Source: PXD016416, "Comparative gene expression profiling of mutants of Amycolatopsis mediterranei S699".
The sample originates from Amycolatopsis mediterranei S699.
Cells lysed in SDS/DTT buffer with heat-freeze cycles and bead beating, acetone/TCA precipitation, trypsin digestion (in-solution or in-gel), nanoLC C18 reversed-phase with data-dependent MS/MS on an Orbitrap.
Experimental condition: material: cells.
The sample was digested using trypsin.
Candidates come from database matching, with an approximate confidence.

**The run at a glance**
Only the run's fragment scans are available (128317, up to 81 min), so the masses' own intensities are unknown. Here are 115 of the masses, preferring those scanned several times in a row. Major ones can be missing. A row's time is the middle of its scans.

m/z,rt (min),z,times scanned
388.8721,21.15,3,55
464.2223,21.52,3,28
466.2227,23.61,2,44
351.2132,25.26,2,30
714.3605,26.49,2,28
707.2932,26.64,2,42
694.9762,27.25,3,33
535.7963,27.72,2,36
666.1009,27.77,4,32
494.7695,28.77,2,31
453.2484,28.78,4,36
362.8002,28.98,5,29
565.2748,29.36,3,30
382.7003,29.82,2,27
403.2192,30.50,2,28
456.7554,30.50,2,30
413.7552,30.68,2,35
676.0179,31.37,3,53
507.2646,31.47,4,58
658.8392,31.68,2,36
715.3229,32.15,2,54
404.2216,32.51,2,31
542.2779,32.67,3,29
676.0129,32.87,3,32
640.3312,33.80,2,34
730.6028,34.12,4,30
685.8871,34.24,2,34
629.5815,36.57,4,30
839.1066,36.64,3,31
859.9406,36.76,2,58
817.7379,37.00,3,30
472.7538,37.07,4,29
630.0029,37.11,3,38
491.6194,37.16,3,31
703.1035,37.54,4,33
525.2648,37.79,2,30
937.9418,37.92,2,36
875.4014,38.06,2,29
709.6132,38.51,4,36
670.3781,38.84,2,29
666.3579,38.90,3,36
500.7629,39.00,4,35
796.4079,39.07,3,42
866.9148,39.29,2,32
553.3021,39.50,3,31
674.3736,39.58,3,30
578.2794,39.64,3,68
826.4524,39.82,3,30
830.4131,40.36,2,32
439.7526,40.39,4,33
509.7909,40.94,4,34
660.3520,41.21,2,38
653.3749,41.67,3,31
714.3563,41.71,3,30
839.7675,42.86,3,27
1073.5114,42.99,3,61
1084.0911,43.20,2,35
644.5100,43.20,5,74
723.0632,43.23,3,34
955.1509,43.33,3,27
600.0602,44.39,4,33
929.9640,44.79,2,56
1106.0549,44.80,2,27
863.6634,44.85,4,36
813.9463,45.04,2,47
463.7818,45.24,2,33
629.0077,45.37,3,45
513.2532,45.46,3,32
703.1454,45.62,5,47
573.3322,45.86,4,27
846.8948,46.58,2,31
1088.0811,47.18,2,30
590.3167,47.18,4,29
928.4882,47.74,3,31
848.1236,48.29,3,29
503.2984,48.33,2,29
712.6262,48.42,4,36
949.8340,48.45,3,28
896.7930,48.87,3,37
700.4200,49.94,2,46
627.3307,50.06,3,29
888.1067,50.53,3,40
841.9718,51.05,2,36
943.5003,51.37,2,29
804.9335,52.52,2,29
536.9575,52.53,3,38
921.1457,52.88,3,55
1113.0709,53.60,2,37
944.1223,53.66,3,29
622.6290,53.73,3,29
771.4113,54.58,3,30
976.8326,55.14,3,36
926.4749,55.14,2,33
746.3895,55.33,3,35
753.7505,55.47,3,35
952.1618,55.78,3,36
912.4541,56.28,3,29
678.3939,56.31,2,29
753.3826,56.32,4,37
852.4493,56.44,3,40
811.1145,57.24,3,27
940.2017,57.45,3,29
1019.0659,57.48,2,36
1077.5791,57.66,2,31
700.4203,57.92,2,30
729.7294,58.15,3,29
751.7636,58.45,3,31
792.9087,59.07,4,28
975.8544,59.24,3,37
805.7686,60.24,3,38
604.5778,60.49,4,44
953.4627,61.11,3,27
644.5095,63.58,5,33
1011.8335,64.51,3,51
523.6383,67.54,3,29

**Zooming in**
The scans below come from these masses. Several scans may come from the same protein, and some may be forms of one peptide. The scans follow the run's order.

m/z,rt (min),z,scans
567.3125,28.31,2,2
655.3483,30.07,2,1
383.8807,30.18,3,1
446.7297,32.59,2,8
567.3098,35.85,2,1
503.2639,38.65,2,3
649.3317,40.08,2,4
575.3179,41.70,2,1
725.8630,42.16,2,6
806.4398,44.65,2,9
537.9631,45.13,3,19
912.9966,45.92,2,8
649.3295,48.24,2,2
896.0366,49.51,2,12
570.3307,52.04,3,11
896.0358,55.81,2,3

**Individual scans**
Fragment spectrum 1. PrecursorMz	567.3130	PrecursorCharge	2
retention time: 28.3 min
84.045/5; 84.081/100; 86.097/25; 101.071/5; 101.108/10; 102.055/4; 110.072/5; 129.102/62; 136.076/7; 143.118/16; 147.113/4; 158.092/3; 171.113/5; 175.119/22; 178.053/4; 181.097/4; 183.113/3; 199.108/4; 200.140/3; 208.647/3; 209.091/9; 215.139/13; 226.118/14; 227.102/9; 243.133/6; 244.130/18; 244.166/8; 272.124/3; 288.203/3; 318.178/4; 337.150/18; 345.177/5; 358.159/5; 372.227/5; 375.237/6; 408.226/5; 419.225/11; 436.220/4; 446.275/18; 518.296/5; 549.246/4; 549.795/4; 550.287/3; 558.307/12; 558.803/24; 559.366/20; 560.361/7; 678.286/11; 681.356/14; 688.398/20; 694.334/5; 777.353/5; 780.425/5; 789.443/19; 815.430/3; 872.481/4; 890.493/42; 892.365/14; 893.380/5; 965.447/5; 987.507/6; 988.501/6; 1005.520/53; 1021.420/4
Putative peptide: KDTTEIASLR - 99%
Protein: X-Pro dipeptidase (RAM_24805, A0A9R0UA34)
Fragment matches:
Imm-K-NH3: 84.081
y9: 1005.520
y8: 890.493
Imm-L/I: 86.097
precursor-NH3²⁺: 558.803
y1: 175.119
y6: 688.398
y7: 789.443
b2: 244.130
y4: 446.275
b2-H2O: 226.118
int. EI-CO: 215.139
precursor-H2O²⁺: 558.307
a1: 101.108
b2-NH3: 227.102
int. EI: 243.133
y9-NH3: 988.501
y9-H2O: 987.507
y3: 375.237
Imm-E-H2O: 84.045
b3: 345.177
Imm-E: 102.055
y8-H2O: 872.481
y2: 288.203
y1-NH3: 158.092
Another precursor seems to contribute: EPQVYVTGNK, 2+, precursor 567.79. Ions: y1 147.113, y3 318.178, y4 419.225, y5 518.296, y6 681.356, y7 780.425

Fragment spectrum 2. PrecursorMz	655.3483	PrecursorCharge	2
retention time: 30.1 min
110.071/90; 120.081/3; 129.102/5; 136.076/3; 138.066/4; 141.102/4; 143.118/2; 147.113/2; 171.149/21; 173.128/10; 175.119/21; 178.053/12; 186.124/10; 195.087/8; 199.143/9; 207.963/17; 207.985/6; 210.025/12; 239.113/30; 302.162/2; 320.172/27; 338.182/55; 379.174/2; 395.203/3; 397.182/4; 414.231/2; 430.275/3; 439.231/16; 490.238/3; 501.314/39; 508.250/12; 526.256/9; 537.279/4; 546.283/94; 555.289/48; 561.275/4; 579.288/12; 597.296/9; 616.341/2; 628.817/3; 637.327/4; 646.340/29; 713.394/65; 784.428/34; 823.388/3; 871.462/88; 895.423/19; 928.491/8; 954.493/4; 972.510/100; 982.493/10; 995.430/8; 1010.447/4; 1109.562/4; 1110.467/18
Putative peptide: SLHTSAPDAAALR - 99%
Protein: X-Pro dipeptidase (RAM_24805, A0A9R0UA34)
Fragment matches:
y10: 972.510
y11-H2O²⁺: 546.283
Imm-H: 110.071
y9: 871.462
y7: 713.394
b3: 338.182
y11²⁺: 555.289
y5: 501.314
y8: 784.428
int. HT: 239.113
precursor-H2O²⁺: 646.340
b3-H2O: 320.172
y1: 175.119
b4: 439.231
b5-H2O: 508.250
b6-H2O: 579.288
a2: 173.128
b5: 526.256
b6: 597.296
y11: 1109.562
y10-H2O: 954.493
int. HTSA: 397.182
y4: 430.275
y6: 616.341

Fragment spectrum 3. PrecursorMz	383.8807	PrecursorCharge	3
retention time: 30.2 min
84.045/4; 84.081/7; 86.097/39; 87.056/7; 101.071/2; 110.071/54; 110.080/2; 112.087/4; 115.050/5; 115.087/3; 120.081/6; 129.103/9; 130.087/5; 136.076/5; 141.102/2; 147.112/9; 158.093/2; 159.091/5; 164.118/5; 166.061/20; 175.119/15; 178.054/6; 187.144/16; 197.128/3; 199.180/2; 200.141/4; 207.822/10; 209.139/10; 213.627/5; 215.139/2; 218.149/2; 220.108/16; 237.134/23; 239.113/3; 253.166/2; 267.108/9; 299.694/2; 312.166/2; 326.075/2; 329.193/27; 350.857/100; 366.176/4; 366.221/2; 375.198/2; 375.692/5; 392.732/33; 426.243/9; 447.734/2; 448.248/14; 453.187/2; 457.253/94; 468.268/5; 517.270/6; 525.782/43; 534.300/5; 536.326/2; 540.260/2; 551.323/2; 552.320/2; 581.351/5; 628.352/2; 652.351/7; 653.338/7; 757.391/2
Putative peptide: VHEWLRPGR - 99%
Protein: X-Pro dipeptidase (RAM_24805, A0A9R0UA34)
Fragment matches:
y8³⁺: 350.857
y7²⁺: 457.253
Imm-H: 110.071
y8²⁺: 525.782
Imm-L/I: 86.097
y6²⁺: 392.732
y3: 329.193
b2: 237.134
y1: 175.119
y7-H2O²⁺: 448.248
a2: 209.139
int. HE: 267.108
y8-NH3²⁺: 517.270
y4-NH3: 468.268
y5-NH3: 581.351
Imm-W: 159.091
b3: 366.176
Imm-R-NH3: 112.087
Imm-E-H2O: 84.045
int. HE-CO: 239.113
y3-NH3: 312.166
int. HEW: 453.187
y5²⁺: 299.694
y1-NH3: 158.093

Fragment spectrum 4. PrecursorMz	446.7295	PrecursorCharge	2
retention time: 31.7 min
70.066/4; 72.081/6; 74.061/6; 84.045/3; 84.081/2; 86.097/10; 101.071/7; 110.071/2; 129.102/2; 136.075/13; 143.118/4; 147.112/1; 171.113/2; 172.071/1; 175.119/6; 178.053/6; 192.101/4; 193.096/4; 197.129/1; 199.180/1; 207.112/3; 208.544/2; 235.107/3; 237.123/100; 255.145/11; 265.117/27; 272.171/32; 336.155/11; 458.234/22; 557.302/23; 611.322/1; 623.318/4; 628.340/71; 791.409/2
Putative peptide: TYAVGEPR - 99%
Protein: X-Pro dipeptidase (RAM_24805, A0A9R0UA34)
Fragment matches:
a2: 237.123
y6: 628.340
y2: 272.171
b2: 265.117
y5: 557.302
y4: 458.234
Imm-Y: 136.075
b3: 336.155
y2-NH3: 255.145
a1: 74.061
y1: 175.119
Imm-V: 72.081
int. AV-CO: 143.118
Imm-P: 70.066
int. YA-CO: 207.112
Imm-E-H2O: 84.045
int. YA: 235.107
y7: 791.409
int. AV: 171.113

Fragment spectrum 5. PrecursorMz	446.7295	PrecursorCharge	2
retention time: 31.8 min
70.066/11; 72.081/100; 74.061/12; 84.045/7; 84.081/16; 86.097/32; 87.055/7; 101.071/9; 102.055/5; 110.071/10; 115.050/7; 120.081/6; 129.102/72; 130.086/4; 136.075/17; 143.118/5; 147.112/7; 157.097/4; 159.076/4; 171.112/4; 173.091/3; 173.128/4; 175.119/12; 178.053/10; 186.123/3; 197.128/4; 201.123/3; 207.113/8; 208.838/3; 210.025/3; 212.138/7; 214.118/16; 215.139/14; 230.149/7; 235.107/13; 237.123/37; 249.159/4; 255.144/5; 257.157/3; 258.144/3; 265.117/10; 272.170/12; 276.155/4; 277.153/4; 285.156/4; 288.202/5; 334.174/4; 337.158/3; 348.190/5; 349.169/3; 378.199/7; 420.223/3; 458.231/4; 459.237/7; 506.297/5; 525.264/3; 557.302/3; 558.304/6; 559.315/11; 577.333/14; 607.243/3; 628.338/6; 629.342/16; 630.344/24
The same precursor as scan 4 and at about the same time. The peaks in common include scan 4's b2, y1, y2, y4, y5 and y6.
Putative peptide: TYAVGEPR - 99%
Protein: X-Pro dipeptidase (RAM_24805, A0A9R0UA34)
Fragment matches:
Imm-V: 72.081
a2: 237.123
Imm-Y: 136.075
a1: 74.061
y2: 272.170
y1: 175.119
Imm-P: 70.066
b2: 265.117
Imm-E-H2O: 84.045
y6: 628.338
Imm-E: 102.055
y2-NH3: 255.144
y4: 458.231
int. YAV: 334.174
y5: 557.302

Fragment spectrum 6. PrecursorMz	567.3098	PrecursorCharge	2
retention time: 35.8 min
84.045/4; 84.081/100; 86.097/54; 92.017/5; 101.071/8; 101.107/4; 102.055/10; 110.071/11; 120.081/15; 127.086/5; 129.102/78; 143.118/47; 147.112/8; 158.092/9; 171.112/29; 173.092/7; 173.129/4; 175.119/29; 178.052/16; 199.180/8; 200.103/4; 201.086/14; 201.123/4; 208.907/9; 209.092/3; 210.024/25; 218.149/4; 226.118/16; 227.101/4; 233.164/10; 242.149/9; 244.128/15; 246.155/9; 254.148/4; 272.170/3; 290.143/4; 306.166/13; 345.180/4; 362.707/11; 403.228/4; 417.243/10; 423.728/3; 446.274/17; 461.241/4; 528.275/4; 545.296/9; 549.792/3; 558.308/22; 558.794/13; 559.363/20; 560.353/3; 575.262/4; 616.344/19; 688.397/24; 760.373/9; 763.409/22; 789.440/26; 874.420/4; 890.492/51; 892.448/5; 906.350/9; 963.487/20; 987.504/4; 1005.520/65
Same precursor as scan 1, but 8 min later. The peaks in common include scan 1's b2, b3, y1, y4, y6, y7, y8 and y9.
Putative peptide: KDTTEIASLR - 99%
Protein: X-Pro dipeptidase (RAM_24805, A0A9R0UA34)
Fragment matches:
Imm-K-NH3: 84.081
y9: 1005.520
Imm-L/I: 86.097
y8: 890.492
y1: 175.119
y7: 789.440
y6: 688.397
precursor-H2O²⁺: 558.308
y5: 559.363
y4: 446.274
b2-H2O: 226.118
b2: 244.128
precursor-NH3²⁺: 558.794
Imm-E: 102.055
y1-NH3: 158.092
b5: 575.262
b2-NH3: 227.101
b3: 345.180
a1: 101.107
Imm-E-H2O: 84.045
y9-H2O: 987.504
Another precursor seems to contribute: AVAEFAQAQAK, 2+, precursor 567.30. Ions: y1 147.112, b2 171.112, y2 218.149, b3 242.149, y4 417.243, y6 616.344, y7 763.409, y8 892.448, y9 963.487

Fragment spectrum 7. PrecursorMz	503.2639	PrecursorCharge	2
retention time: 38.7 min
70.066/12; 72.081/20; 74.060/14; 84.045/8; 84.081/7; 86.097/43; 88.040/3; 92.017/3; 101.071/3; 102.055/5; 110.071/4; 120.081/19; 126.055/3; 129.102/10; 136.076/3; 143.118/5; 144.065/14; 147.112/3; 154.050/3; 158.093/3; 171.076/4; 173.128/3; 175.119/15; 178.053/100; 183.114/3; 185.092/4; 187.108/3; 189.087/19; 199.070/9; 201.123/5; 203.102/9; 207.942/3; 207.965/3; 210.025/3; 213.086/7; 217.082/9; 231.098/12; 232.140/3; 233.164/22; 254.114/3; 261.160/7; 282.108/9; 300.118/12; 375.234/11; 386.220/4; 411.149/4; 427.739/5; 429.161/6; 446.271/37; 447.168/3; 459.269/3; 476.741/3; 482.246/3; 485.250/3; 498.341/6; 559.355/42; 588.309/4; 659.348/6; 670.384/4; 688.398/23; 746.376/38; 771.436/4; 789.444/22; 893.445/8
Relative to scan 6, this peptide measures about 128.09 Da lighter. Recurring here: that scan's y1, y4, y5, y6 and y7. Shifted by that mass: scan 6's b3 to 217.082 (b2 here), b5 to 447.168 (b4 here).
Putative peptide: DTTEIASLR - 99%
Protein: X-Pro dipeptidase (RAM_24805, A0A9R0UA34)
Fragment matches:
Imm-L/I: 86.097
y5: 559.355
y4: 446.271
y6: 688.398
y7: 789.444
a2: 189.087
y1: 175.119
Imm-T: 74.060
b3-H2O: 300.118
y3: 375.234
b2: 217.082
b2-H2O: 199.070
Imm-E-H2O: 84.045
b4-H2O: 429.161
Imm-E: 102.055
y7-H2O: 771.436
y7-H2O²⁺: 386.220
y6-H2O: 670.384
y1-NH3: 158.093
a1: 88.040
b4: 447.168

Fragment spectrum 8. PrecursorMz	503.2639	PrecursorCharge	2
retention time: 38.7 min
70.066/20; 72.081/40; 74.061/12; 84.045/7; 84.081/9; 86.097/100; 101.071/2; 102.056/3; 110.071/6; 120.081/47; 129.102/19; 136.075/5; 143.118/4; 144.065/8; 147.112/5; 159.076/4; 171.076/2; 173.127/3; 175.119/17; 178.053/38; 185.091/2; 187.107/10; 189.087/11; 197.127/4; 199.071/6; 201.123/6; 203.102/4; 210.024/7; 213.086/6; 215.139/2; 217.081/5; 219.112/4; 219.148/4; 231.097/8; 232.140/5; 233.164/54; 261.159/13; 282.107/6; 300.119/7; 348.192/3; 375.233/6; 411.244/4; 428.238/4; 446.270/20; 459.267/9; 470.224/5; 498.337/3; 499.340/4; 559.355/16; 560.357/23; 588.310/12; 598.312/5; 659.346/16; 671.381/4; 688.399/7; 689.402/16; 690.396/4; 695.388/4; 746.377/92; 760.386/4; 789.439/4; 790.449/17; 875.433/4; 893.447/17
The same precursor as scan 7 and at about the same time. Shared peaks include scan 7's b2, y1, y3, y4, y5, y6 and y7.
Putative peptide: DTTEIASLR - 99%
Protein: X-Pro dipeptidase (RAM_24805, A0A9R0UA34)
Fragment matches:
Imm-L/I: 86.097
y4: 446.270
y1: 175.119
y5: 559.355
Imm-T: 74.061
a2: 189.087
Imm-E-H2O: 84.045
b3-H2O: 300.119
y6: 688.399
b2-H2O: 199.071
y3: 375.233
b2: 217.081
y7: 789.439
Imm-E: 102.056

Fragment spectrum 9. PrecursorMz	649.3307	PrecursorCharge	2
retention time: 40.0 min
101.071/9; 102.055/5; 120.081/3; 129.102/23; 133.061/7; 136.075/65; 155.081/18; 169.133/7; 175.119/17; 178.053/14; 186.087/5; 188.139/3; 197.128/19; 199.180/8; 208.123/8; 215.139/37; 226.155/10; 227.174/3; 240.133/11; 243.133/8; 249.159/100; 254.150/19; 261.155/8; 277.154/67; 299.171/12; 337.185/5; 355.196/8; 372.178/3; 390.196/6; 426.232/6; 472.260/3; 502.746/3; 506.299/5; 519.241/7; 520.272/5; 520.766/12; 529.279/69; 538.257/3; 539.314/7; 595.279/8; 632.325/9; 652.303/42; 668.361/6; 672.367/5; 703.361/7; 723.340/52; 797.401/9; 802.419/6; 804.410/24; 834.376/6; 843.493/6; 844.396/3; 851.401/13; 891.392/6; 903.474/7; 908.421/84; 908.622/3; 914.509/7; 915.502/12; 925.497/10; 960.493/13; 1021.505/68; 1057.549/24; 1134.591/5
Putative peptide: YLLGQAGGSFER - 99%
Protein: X-Pro dipeptidase (RAM_24805, A0A9R0UA34)
Fragment matches:
a2: 249.159
y9: 908.421
y10: 1021.505
b2: 277.154
Imm-Y: 136.075
y7: 723.340
y6: 652.303
y1: 175.119
y8: 851.401
int. LGQ: 299.171
Imm-Q: 101.071
y5: 595.279
int. LL-CO: 199.180
y9-NH3: 891.392
y8-NH3: 834.376
y11: 1134.591
Imm-E: 102.055
int. GQ: 186.087
y10-NH3²⁺: 502.746
y4: 538.257
Imm-F: 120.081
int. LL: 227.174

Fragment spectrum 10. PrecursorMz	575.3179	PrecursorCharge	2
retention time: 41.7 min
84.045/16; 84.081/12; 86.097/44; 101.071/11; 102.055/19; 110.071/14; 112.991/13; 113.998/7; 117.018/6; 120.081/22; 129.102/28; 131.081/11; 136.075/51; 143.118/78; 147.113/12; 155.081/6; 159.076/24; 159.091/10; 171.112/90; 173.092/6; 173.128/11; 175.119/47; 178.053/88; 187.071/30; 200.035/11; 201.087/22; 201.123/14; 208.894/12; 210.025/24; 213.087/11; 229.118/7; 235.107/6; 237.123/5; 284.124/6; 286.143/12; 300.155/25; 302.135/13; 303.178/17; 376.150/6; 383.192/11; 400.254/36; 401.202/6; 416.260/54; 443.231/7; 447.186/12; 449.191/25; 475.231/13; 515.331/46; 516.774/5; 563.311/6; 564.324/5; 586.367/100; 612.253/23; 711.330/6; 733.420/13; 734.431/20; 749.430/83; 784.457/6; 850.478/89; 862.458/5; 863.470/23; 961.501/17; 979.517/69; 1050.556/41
Putative peptide: VAETYAVLQR - 99%
Protein: X-Pro dipeptidase (RAM_24805, A0A9R0UA34)
Fragment matches:
y5: 586.367
b2: 171.112
y7: 850.478
y6: 749.430
a2: 143.118
y8: 979.517
y3: 416.260
Imm-Y: 136.075
y1: 175.119
y4: 515.331
Imm-L/I: 86.097
y9: 1050.556
b3: 300.155
int. AE: 201.087
Imm-E: 102.055
y2: 303.178
y8-H2O: 961.501
Imm-E-H2O: 84.045
int. AET: 302.135
Imm-Q: 101.071
b4-H2O: 383.192
int. AE-CO: 173.092
b4: 401.202
int. YA: 235.107
int. AET-H2O: 284.124
y9-H2O²⁺: 516.774

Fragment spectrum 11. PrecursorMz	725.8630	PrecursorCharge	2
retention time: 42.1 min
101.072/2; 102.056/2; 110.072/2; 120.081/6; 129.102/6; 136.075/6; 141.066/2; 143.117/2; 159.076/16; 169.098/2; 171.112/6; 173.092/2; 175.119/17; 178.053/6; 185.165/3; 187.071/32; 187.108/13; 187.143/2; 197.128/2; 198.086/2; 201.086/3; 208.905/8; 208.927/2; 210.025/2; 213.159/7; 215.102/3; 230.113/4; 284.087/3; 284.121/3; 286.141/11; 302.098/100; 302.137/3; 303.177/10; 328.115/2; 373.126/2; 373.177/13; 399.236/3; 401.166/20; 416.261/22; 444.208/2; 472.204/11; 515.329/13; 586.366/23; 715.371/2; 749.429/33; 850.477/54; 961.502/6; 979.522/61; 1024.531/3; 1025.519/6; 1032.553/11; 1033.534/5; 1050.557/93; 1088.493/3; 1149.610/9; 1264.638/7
Against scan 10, the neutral mass is about 301.09 Da heavier. Recurring here: scan 10's y2, y3, y4, y5, y6, y7, y8 and y9. Moved by the same mass: scan 10's b2 to 472.204 (b5 here).
Putative peptide: DADVAETYAVLQR - 99%
Protein: X-Pro dipeptidase (RAM_24805, A0A9R0UA34)
Fragment matches:
b3: 302.098
y9: 1050.557
y8: 979.522
y7: 850.477
y6: 749.429
b2: 187.071
y5: 586.366
y3: 416.261
b4: 401.166
y1: 175.119
a2: 159.076
int. DV-CO: 187.108
y4: 515.329
y9-H2O: 1032.553
b5: 472.204
int. ADV: 286.141
y2: 303.177
int. VL: 213.159
Imm-Y: 136.075
y8-H2O: 961.502
int. VA: 171.112
y9-NH3: 1033.534
int. DV: 215.102
int. AET: 302.137
y3-NH3: 399.236
int. AE: 201.086
int. AET-H2O: 284.121
int. VL-CO: 185.165
b3-H2O: 284.087
int. VA-CO: 143.117
a5: 444.208
Imm-Q: 101.072
int. AE-CO: 173.092
Imm-E: 102.056

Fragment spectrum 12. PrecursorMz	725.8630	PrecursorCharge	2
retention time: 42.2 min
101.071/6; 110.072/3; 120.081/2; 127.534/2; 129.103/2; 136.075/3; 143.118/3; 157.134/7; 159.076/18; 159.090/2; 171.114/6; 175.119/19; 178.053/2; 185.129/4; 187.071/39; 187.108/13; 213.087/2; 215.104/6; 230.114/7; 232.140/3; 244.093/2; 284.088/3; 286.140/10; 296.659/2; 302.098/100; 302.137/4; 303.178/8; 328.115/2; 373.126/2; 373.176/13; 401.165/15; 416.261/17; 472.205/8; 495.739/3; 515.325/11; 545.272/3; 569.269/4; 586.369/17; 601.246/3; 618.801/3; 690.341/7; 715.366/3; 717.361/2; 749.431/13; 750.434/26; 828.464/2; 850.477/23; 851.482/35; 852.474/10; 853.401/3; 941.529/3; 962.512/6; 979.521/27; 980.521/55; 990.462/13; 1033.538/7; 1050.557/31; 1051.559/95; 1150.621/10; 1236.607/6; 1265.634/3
Same precursor as scan 11 and at about the same time. Shared peaks include that scan's y2, y3, y4, y5, y6, y7, y8 and y9.
Putative peptide: DADVAETYAVLQR - 99%
Protein: X-Pro dipeptidase (RAM_24805, A0A9R0UA34)
Fragment matches:
b3: 302.098
b2: 187.071
y9: 1050.557
y8: 979.521
y7: 850.477
y1: 175.119
a2: 159.076
y3: 416.261
y5: 586.369
b4: 401.165
y6: 749.431
int. DV-CO: 187.108
y4: 515.325
int. ADV: 286.140
y2: 303.178
b5: 472.205
y9-NH3: 1033.538
int. DV: 215.104
Imm-Q: 101.071
int. VA: 171.114
int. AET: 302.137
b3-H2O: 284.088
Imm-Y: 136.075
b6: 601.246
int. VA-CO: 143.118

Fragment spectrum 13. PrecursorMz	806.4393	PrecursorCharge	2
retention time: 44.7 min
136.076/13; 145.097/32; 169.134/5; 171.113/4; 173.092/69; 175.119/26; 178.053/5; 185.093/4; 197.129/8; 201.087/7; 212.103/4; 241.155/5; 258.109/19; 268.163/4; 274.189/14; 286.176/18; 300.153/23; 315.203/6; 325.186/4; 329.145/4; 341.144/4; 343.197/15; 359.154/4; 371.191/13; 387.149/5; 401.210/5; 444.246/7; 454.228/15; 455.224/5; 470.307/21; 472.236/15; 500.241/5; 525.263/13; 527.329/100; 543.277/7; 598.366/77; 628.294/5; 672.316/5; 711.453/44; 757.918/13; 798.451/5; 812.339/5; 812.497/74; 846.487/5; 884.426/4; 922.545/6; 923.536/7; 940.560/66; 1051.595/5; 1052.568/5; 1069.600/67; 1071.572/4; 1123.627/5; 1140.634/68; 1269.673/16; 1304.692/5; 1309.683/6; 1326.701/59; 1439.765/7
Putative peptide: TALGEAEQTLAGPVVR - 99%
Protein: X-Pro dipeptidase (RAM_24805, A0A9R0UA34)
Fragment matches:
y5: 527.329
y6: 598.366
y8: 812.497
b2: 173.092
y11: 1140.634
y10: 1069.600
y9: 940.560
y13: 1326.701
y7: 711.453
a2: 145.097
y1: 175.119
int. LGE: 300.153
y4: 470.307
int. EQ: 258.109
b3: 286.176
y12: 1269.673
b5-H2O: 454.228
b5: 472.236
b4: 343.197
y2: 274.189
b6-H2O: 525.263
int. ALGE: 371.191
int. PV: 197.129
int. EA: 201.087
b6: 543.277
y9-NH3: 923.536
a5: 444.246
y9-H2O: 922.545
y13-NH3: 1309.683
a4: 315.203
int. GEAE: 387.149
b7: 672.316
y10-H2O: 1051.595
y10-NH3: 1052.568
int. PV-CO: 169.134
b4-H2O: 325.186
int. EQT-H2O: 341.144
int. AEQ: 329.145
b3-H2O: 268.163
int. EQT: 359.154
int. LG: 171.113

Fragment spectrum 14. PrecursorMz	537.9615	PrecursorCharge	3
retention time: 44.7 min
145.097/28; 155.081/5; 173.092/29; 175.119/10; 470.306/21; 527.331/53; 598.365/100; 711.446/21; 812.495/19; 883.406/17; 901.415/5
Same neutral mass as scan 13, in a different charge state and at about the same time. Recurring here: that scan's b2, y1, y4, y5, y6, y7 and y8.
Putative peptide: TALGEAEQTLAGPVVR - 90%
Protein: X-Pro dipeptidase (RAM_24805, A0A9R0UA34)
Fragment matches:
y6: 598.365
y5: 527.331
b2: 173.092
a2: 145.097
y7: 711.446
y4: 470.306
y8: 812.495
b9-H2O: 883.406
y1: 175.119
b9: 901.415
b2-H2O: 155.081

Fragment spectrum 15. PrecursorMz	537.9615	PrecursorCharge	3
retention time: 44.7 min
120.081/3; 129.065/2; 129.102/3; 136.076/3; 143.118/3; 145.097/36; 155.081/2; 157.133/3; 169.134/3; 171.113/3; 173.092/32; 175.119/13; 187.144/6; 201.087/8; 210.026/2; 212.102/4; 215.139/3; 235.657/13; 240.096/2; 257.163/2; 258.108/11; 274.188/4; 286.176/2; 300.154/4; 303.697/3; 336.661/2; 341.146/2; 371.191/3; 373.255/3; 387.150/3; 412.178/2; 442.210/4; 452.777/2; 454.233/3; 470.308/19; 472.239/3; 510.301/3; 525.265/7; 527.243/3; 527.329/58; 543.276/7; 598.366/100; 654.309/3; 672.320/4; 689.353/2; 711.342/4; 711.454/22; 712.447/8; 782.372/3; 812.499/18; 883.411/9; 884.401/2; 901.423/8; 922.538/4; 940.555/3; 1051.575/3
Same precursor as scan 14 and at about the same time. Shared peaks include scan 14's b2, b9, y1, y4, y5, y6, y7 and y8.
Putative peptide: TALGEAEQTLAGPVVR - 99%
Protein: X-Pro dipeptidase (RAM_24805, A0A9R0UA34)
Fragment matches:
y6: 598.366
y5: 527.329
a2: 145.097
b2: 173.092
y7: 711.454
y4: 470.308
y8: 812.499
y1: 175.119
y4²⁺: 235.657
int. EQ: 258.108
b9-H2O: 883.411
b9: 901.423
int. EA: 201.087
b6: 543.276
b6-H2O: 525.265
int. TL-CO: 187.144
b7: 672.320
y9-H2O: 922.538
int. LGE: 300.154
y2: 274.188
int. GEAE: 387.150
y9: 940.555
int. LG: 171.113
y3: 373.255
int. LG-CO: 143.118
b5: 472.239
y5-NH3: 510.301
b5-H2O: 454.233
int. TL: 215.139
int. ALGE: 371.191
b7-H2O: 654.309
b8-H2O: 782.372
b9-NH3: 884.401
b3: 286.176
int. EQ-H2O: 240.096
y2-NH3: 257.163
b2-H2O: 155.081
int. AG: 129.065

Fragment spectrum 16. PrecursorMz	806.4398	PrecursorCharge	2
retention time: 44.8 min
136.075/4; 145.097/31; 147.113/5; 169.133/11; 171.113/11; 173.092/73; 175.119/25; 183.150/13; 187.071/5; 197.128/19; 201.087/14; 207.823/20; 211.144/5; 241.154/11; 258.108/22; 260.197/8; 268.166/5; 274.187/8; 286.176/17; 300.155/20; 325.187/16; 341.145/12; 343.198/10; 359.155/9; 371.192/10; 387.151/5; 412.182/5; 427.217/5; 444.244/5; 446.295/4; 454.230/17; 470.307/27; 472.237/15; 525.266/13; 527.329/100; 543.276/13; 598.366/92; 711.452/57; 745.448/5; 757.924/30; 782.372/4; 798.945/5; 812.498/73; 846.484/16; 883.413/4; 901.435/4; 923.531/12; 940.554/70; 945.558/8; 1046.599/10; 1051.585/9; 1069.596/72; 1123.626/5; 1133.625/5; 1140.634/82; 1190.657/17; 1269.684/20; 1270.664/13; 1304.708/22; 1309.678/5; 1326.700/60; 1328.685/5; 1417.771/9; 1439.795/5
The same precursor as scan 13 and at about the same time. Recurring here: scan 13's y6, y7, y8, y9, y10, y11, y12 and y13.
Putative peptide: TALGEAEQTLAGPVVR - 99%
Protein: X-Pro dipeptidase (RAM_24805, A0A9R0UA34)
Fragment matches:
y5: 527.329
y6: 598.366
y11: 1140.634
y8: 812.498
b2: 173.092
y10: 1069.596
y9: 940.554
y13: 1326.700
y7: 711.452
a2: 145.097
y4: 470.307
y1: 175.119
int. EQ: 258.108
y12: 1269.684
int. LGE: 300.155
int. PV: 197.128
b5-H2O: 454.230
b3: 286.176
b4-H2O: 325.187
b5: 472.237
int. EA: 201.087
b6-H2O: 525.266
b6: 543.276
int. EQT-H2O: 341.145
y9-NH3: 923.531
int. PV-CO: 169.133
int. LG: 171.113
int. ALGE: 371.192
b4: 343.198
int. EQT: 359.155
y10-H2O: 1051.585
y2: 274.187
int. GEAE: 387.151
a5: 444.244
y14: 1439.795
int. GE: 187.071
y13-NH3: 1309.678
b3-H2O: 268.166
b9-H2O: 883.413
b8-H2O: 782.372
b9: 901.435

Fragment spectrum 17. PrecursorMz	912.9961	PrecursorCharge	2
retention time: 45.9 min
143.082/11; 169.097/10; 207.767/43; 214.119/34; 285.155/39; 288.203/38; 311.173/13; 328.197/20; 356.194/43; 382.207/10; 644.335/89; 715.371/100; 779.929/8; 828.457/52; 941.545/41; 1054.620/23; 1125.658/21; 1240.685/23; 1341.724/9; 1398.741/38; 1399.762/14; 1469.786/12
Putative peptide: AAAAAAGTDALLIAPGSDLR - 99%
Protein: X-Pro dipeptidase (RAM_24805, A0A9R0UA34)
Fragment matches:
y7: 715.371
y6: 644.335
y8: 828.457
b5: 356.194
y9: 941.545
b4: 285.155
y14: 1398.741
y2: 288.203
b3: 214.119
y12: 1240.685
y10: 1054.620
y11: 1125.658
a5: 328.197
y15: 1469.786
b2: 143.082
int. AP: 169.097
y13: 1341.724

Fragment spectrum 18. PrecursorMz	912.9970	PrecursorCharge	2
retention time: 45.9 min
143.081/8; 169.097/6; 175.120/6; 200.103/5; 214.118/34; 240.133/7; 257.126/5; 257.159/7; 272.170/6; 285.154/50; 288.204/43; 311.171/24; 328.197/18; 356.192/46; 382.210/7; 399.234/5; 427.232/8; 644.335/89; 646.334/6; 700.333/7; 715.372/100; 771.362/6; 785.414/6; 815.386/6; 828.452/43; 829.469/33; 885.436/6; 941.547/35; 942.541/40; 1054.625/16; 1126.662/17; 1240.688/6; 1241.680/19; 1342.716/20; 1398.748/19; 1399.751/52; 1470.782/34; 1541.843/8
The same precursor as scan 17 and at about the same time. Shared peaks include scan 17's y2, y6, y7, y8, y9, y10, y12 and y14.
Putative peptide: AAAAAAGTDALLIAPGSDLR - 99%
Protein: X-Pro dipeptidase (RAM_24805, A0A9R0UA34)
Fragment matches:
y7: 715.372
y6: 644.335
b4: 285.154
b5: 356.192
y8: 828.452
y2: 288.204
y9: 941.547
b3: 214.118
y14: 1398.748
a5: 328.197
y10: 1054.625
b6: 427.232
b2: 143.081
a4: 257.159
b9: 700.333
b10: 771.362
int. AP: 169.097
y12: 1240.688
y1: 175.120
int. AAG: 200.103
a6: 399.234

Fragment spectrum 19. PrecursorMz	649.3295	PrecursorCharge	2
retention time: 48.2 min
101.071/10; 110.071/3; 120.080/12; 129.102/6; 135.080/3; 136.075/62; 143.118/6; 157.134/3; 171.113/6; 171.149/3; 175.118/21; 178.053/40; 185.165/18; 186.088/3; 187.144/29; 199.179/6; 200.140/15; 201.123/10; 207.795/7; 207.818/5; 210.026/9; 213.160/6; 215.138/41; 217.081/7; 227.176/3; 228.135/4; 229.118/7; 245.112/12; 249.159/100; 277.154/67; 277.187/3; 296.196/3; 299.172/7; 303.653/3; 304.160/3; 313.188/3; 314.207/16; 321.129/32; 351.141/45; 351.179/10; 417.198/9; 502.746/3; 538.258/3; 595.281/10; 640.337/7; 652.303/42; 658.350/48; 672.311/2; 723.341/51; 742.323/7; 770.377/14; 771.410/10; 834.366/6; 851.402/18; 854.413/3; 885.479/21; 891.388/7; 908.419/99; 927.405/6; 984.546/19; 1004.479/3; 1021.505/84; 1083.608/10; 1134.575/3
The same precursor as scan 9, but 8 min later. Shared peaks include scan 9's y1, y4, y5, y6, y7, y8, y9 and y10.
Putative peptide: YLLGQAGGSFER - 99%
Protein: X-Pro dipeptidase (RAM_24805, A0A9R0UA34)
Fragment matches:
a2: 249.159
y9: 908.419
y10: 1021.505
b2: 277.154
Imm-Y: 136.075
y7: 723.341
y6: 652.303
y1: 175.118
y8: 851.402
Imm-F: 120.080
y5: 595.281
Imm-Q: 101.071
y8-H2O²⁺: 417.198
int. LGQ: 299.172
y9-NH3: 891.388
int. LG-CO: 143.118
int. LG: 171.113
y8-NH3: 834.366
int. LL-CO: 199.179
int. LL: 227.176
y10-NH3: 1004.479
y2: 304.160
y10-NH3²⁺: 502.746
int. GQ: 186.088
y4: 538.258
Another precursor seems to contribute: TLVVNLPGSGGGVK, 2+, precursor 649.38. Ions: b2 215.138, b3 314.207, y8 658.350, y10 885.479, y11 984.546, y12 1083.608

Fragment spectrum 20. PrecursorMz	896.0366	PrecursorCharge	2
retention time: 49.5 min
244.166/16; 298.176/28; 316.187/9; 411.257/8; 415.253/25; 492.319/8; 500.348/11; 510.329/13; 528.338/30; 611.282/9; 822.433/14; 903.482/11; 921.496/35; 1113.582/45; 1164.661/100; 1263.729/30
Putative peptide: LTTLVVPADGTPALVVPK - 60%
Protein: X-Pro dipeptidase (RAM_24805, A0A9R0UA34), if the peptide is right
Fragment matches:
y12: 1164.661
b5: 528.338
y13: 1263.729
b3-H2O: 298.176
int. TTLV: 415.253
y2: 244.166
b5-H2O: 510.329
b3: 316.187
b4-H2O: 411.257

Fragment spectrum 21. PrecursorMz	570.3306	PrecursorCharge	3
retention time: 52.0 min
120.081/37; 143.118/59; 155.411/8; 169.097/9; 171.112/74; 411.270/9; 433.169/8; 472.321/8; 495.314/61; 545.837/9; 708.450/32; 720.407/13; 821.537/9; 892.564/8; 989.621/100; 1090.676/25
Putative peptide: VAVSDFTPALHVLALR - 99%
Protein: X-Pro dipeptidase (RAM_24805, A0A9R0UA34)
Fragment matches:
y9: 989.621
b2: 171.112
y9²⁺: 495.314
a2: 143.118
Imm-F: 120.081
y6: 708.450
y10: 1090.676
y13²⁺: 720.407
y10²⁺: 545.837
y7²⁺: 411.270
y7: 821.537
int. PA: 169.097
y8: 892.564
y4: 472.321

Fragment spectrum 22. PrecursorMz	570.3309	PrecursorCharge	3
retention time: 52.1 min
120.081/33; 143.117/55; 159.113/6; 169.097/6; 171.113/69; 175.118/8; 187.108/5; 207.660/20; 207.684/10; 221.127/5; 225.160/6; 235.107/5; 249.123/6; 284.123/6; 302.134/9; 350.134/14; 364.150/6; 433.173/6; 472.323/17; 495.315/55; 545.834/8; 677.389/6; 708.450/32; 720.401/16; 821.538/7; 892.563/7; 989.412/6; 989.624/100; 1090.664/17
The same precursor as scan 21 and at about the same time. The peaks in common include scan 21's y6, y7, y8, y9, y9²⁺, y10, y10²⁺ and y13²⁺.
Putative peptide: VAVSDFTPALHVLALR - 99%
Protein: X-Pro dipeptidase (RAM_24805, A0A9R0UA34)
Fragment matches:
y9: 989.624
b2: 171.113
y9²⁺: 495.315
a2: 143.117
Imm-F: 120.081
y6: 708.450
y4: 472.323
y10: 1090.664
y13²⁺: 720.401
int. SDF: 350.134
int. VSD: 302.134
y10²⁺: 545.834
y1: 175.118
y7: 821.538
y8: 892.563
int. PA: 169.097
int. FT: 249.123
int. DFT: 364.150
int. VS-CO: 159.113
int. VSD-H2O: 284.123
int. VS: 187.108
int. FT-CO: 221.127

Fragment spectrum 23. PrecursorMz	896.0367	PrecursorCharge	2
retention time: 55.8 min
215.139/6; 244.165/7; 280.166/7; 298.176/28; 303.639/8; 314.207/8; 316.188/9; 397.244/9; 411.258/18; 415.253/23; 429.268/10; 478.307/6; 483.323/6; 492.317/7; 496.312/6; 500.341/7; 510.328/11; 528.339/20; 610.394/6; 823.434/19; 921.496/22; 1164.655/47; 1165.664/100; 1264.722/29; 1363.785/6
Putative peptide: LTTLVVPADGTPALVVPK - 90%
Protein: X-Pro dipeptidase (RAM_24805, A0A9R0UA34)
Fragment matches:
b12: 1165.664
y12: 1164.655
b3-H2O: 298.176
int. TTLV: 415.253
b5: 528.339
b4-H2O: 411.258
b5-H2O: 510.328
b4: 429.268
b3: 316.188
int. TLV: 314.207
a5: 500.341
y2: 244.165
b2: 215.139

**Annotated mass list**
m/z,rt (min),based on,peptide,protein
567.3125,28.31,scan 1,KDTTEIASLR,X-Pro dipeptidase (A0A9R0UA34)
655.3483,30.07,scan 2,SLHTSAPDAAALR,X-Pro dipeptidase (A0A9R0UA34)
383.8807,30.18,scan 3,VHEWLRPGR,X-Pro dipeptidase (A0A9R0UA34)
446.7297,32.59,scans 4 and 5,TYAVGEPR,X-Pro dipeptidase (A0A9R0UA34)
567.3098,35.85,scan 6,KDTTEIASLR,X-Pro dipeptidase (A0A9R0UA34)
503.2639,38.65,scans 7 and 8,DTTEIASLR,X-Pro dipeptidase (A0A9R0UA34)
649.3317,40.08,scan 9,YLLGQAGGSFER,X-Pro dipeptidase (A0A9R0UA34)
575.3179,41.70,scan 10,VAETYAVLQR,X-Pro dipeptidase (A0A9R0UA34)
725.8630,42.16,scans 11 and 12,DADVAETYAVLQR,X-Pro dipeptidase (A0A9R0UA34)
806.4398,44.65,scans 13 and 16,TALGEAEQTLAGPVVR,X-Pro dipeptidase (A0A9R0UA34)
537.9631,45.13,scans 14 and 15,TALGEAEQTLAGPVVR,X-Pro dipeptidase (A0A9R0UA34)
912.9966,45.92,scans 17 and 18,AAAAAAGTDALLIAPGSDLR,X-Pro dipeptidase (A0A9R0UA34)
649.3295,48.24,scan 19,YLLGQAGGSFER,X-Pro dipeptidase (A0A9R0UA34)
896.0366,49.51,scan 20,LTTLVVPADGTPALVVPK (uncertain),"X-Pro dipeptidase (A0A9R0UA34), if the peptide is right"
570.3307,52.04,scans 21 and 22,VAVSDFTPALHVLALR,X-Pro dipeptidase (A0A9R0UA34)
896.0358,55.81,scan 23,LTTLVVPADGTPALVVPK,X-Pro dipeptidase (A0A9R0UA34)

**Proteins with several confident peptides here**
- Scans 1, 2, 3, 4, 5, 6, 7, 8, 9, 10, 11, 12, 13, 14, 15, 16, 17, 18, 19, 21, 22 and 23: 12 peptides of X-Pro dipeptidase (RAM_24805, A0A9R0UA34). These scans cover residues 5-17, 25-74, 115-146, 152-161, 174-182 and 251-271 of its 380 residues. Scan 20 may belong here too.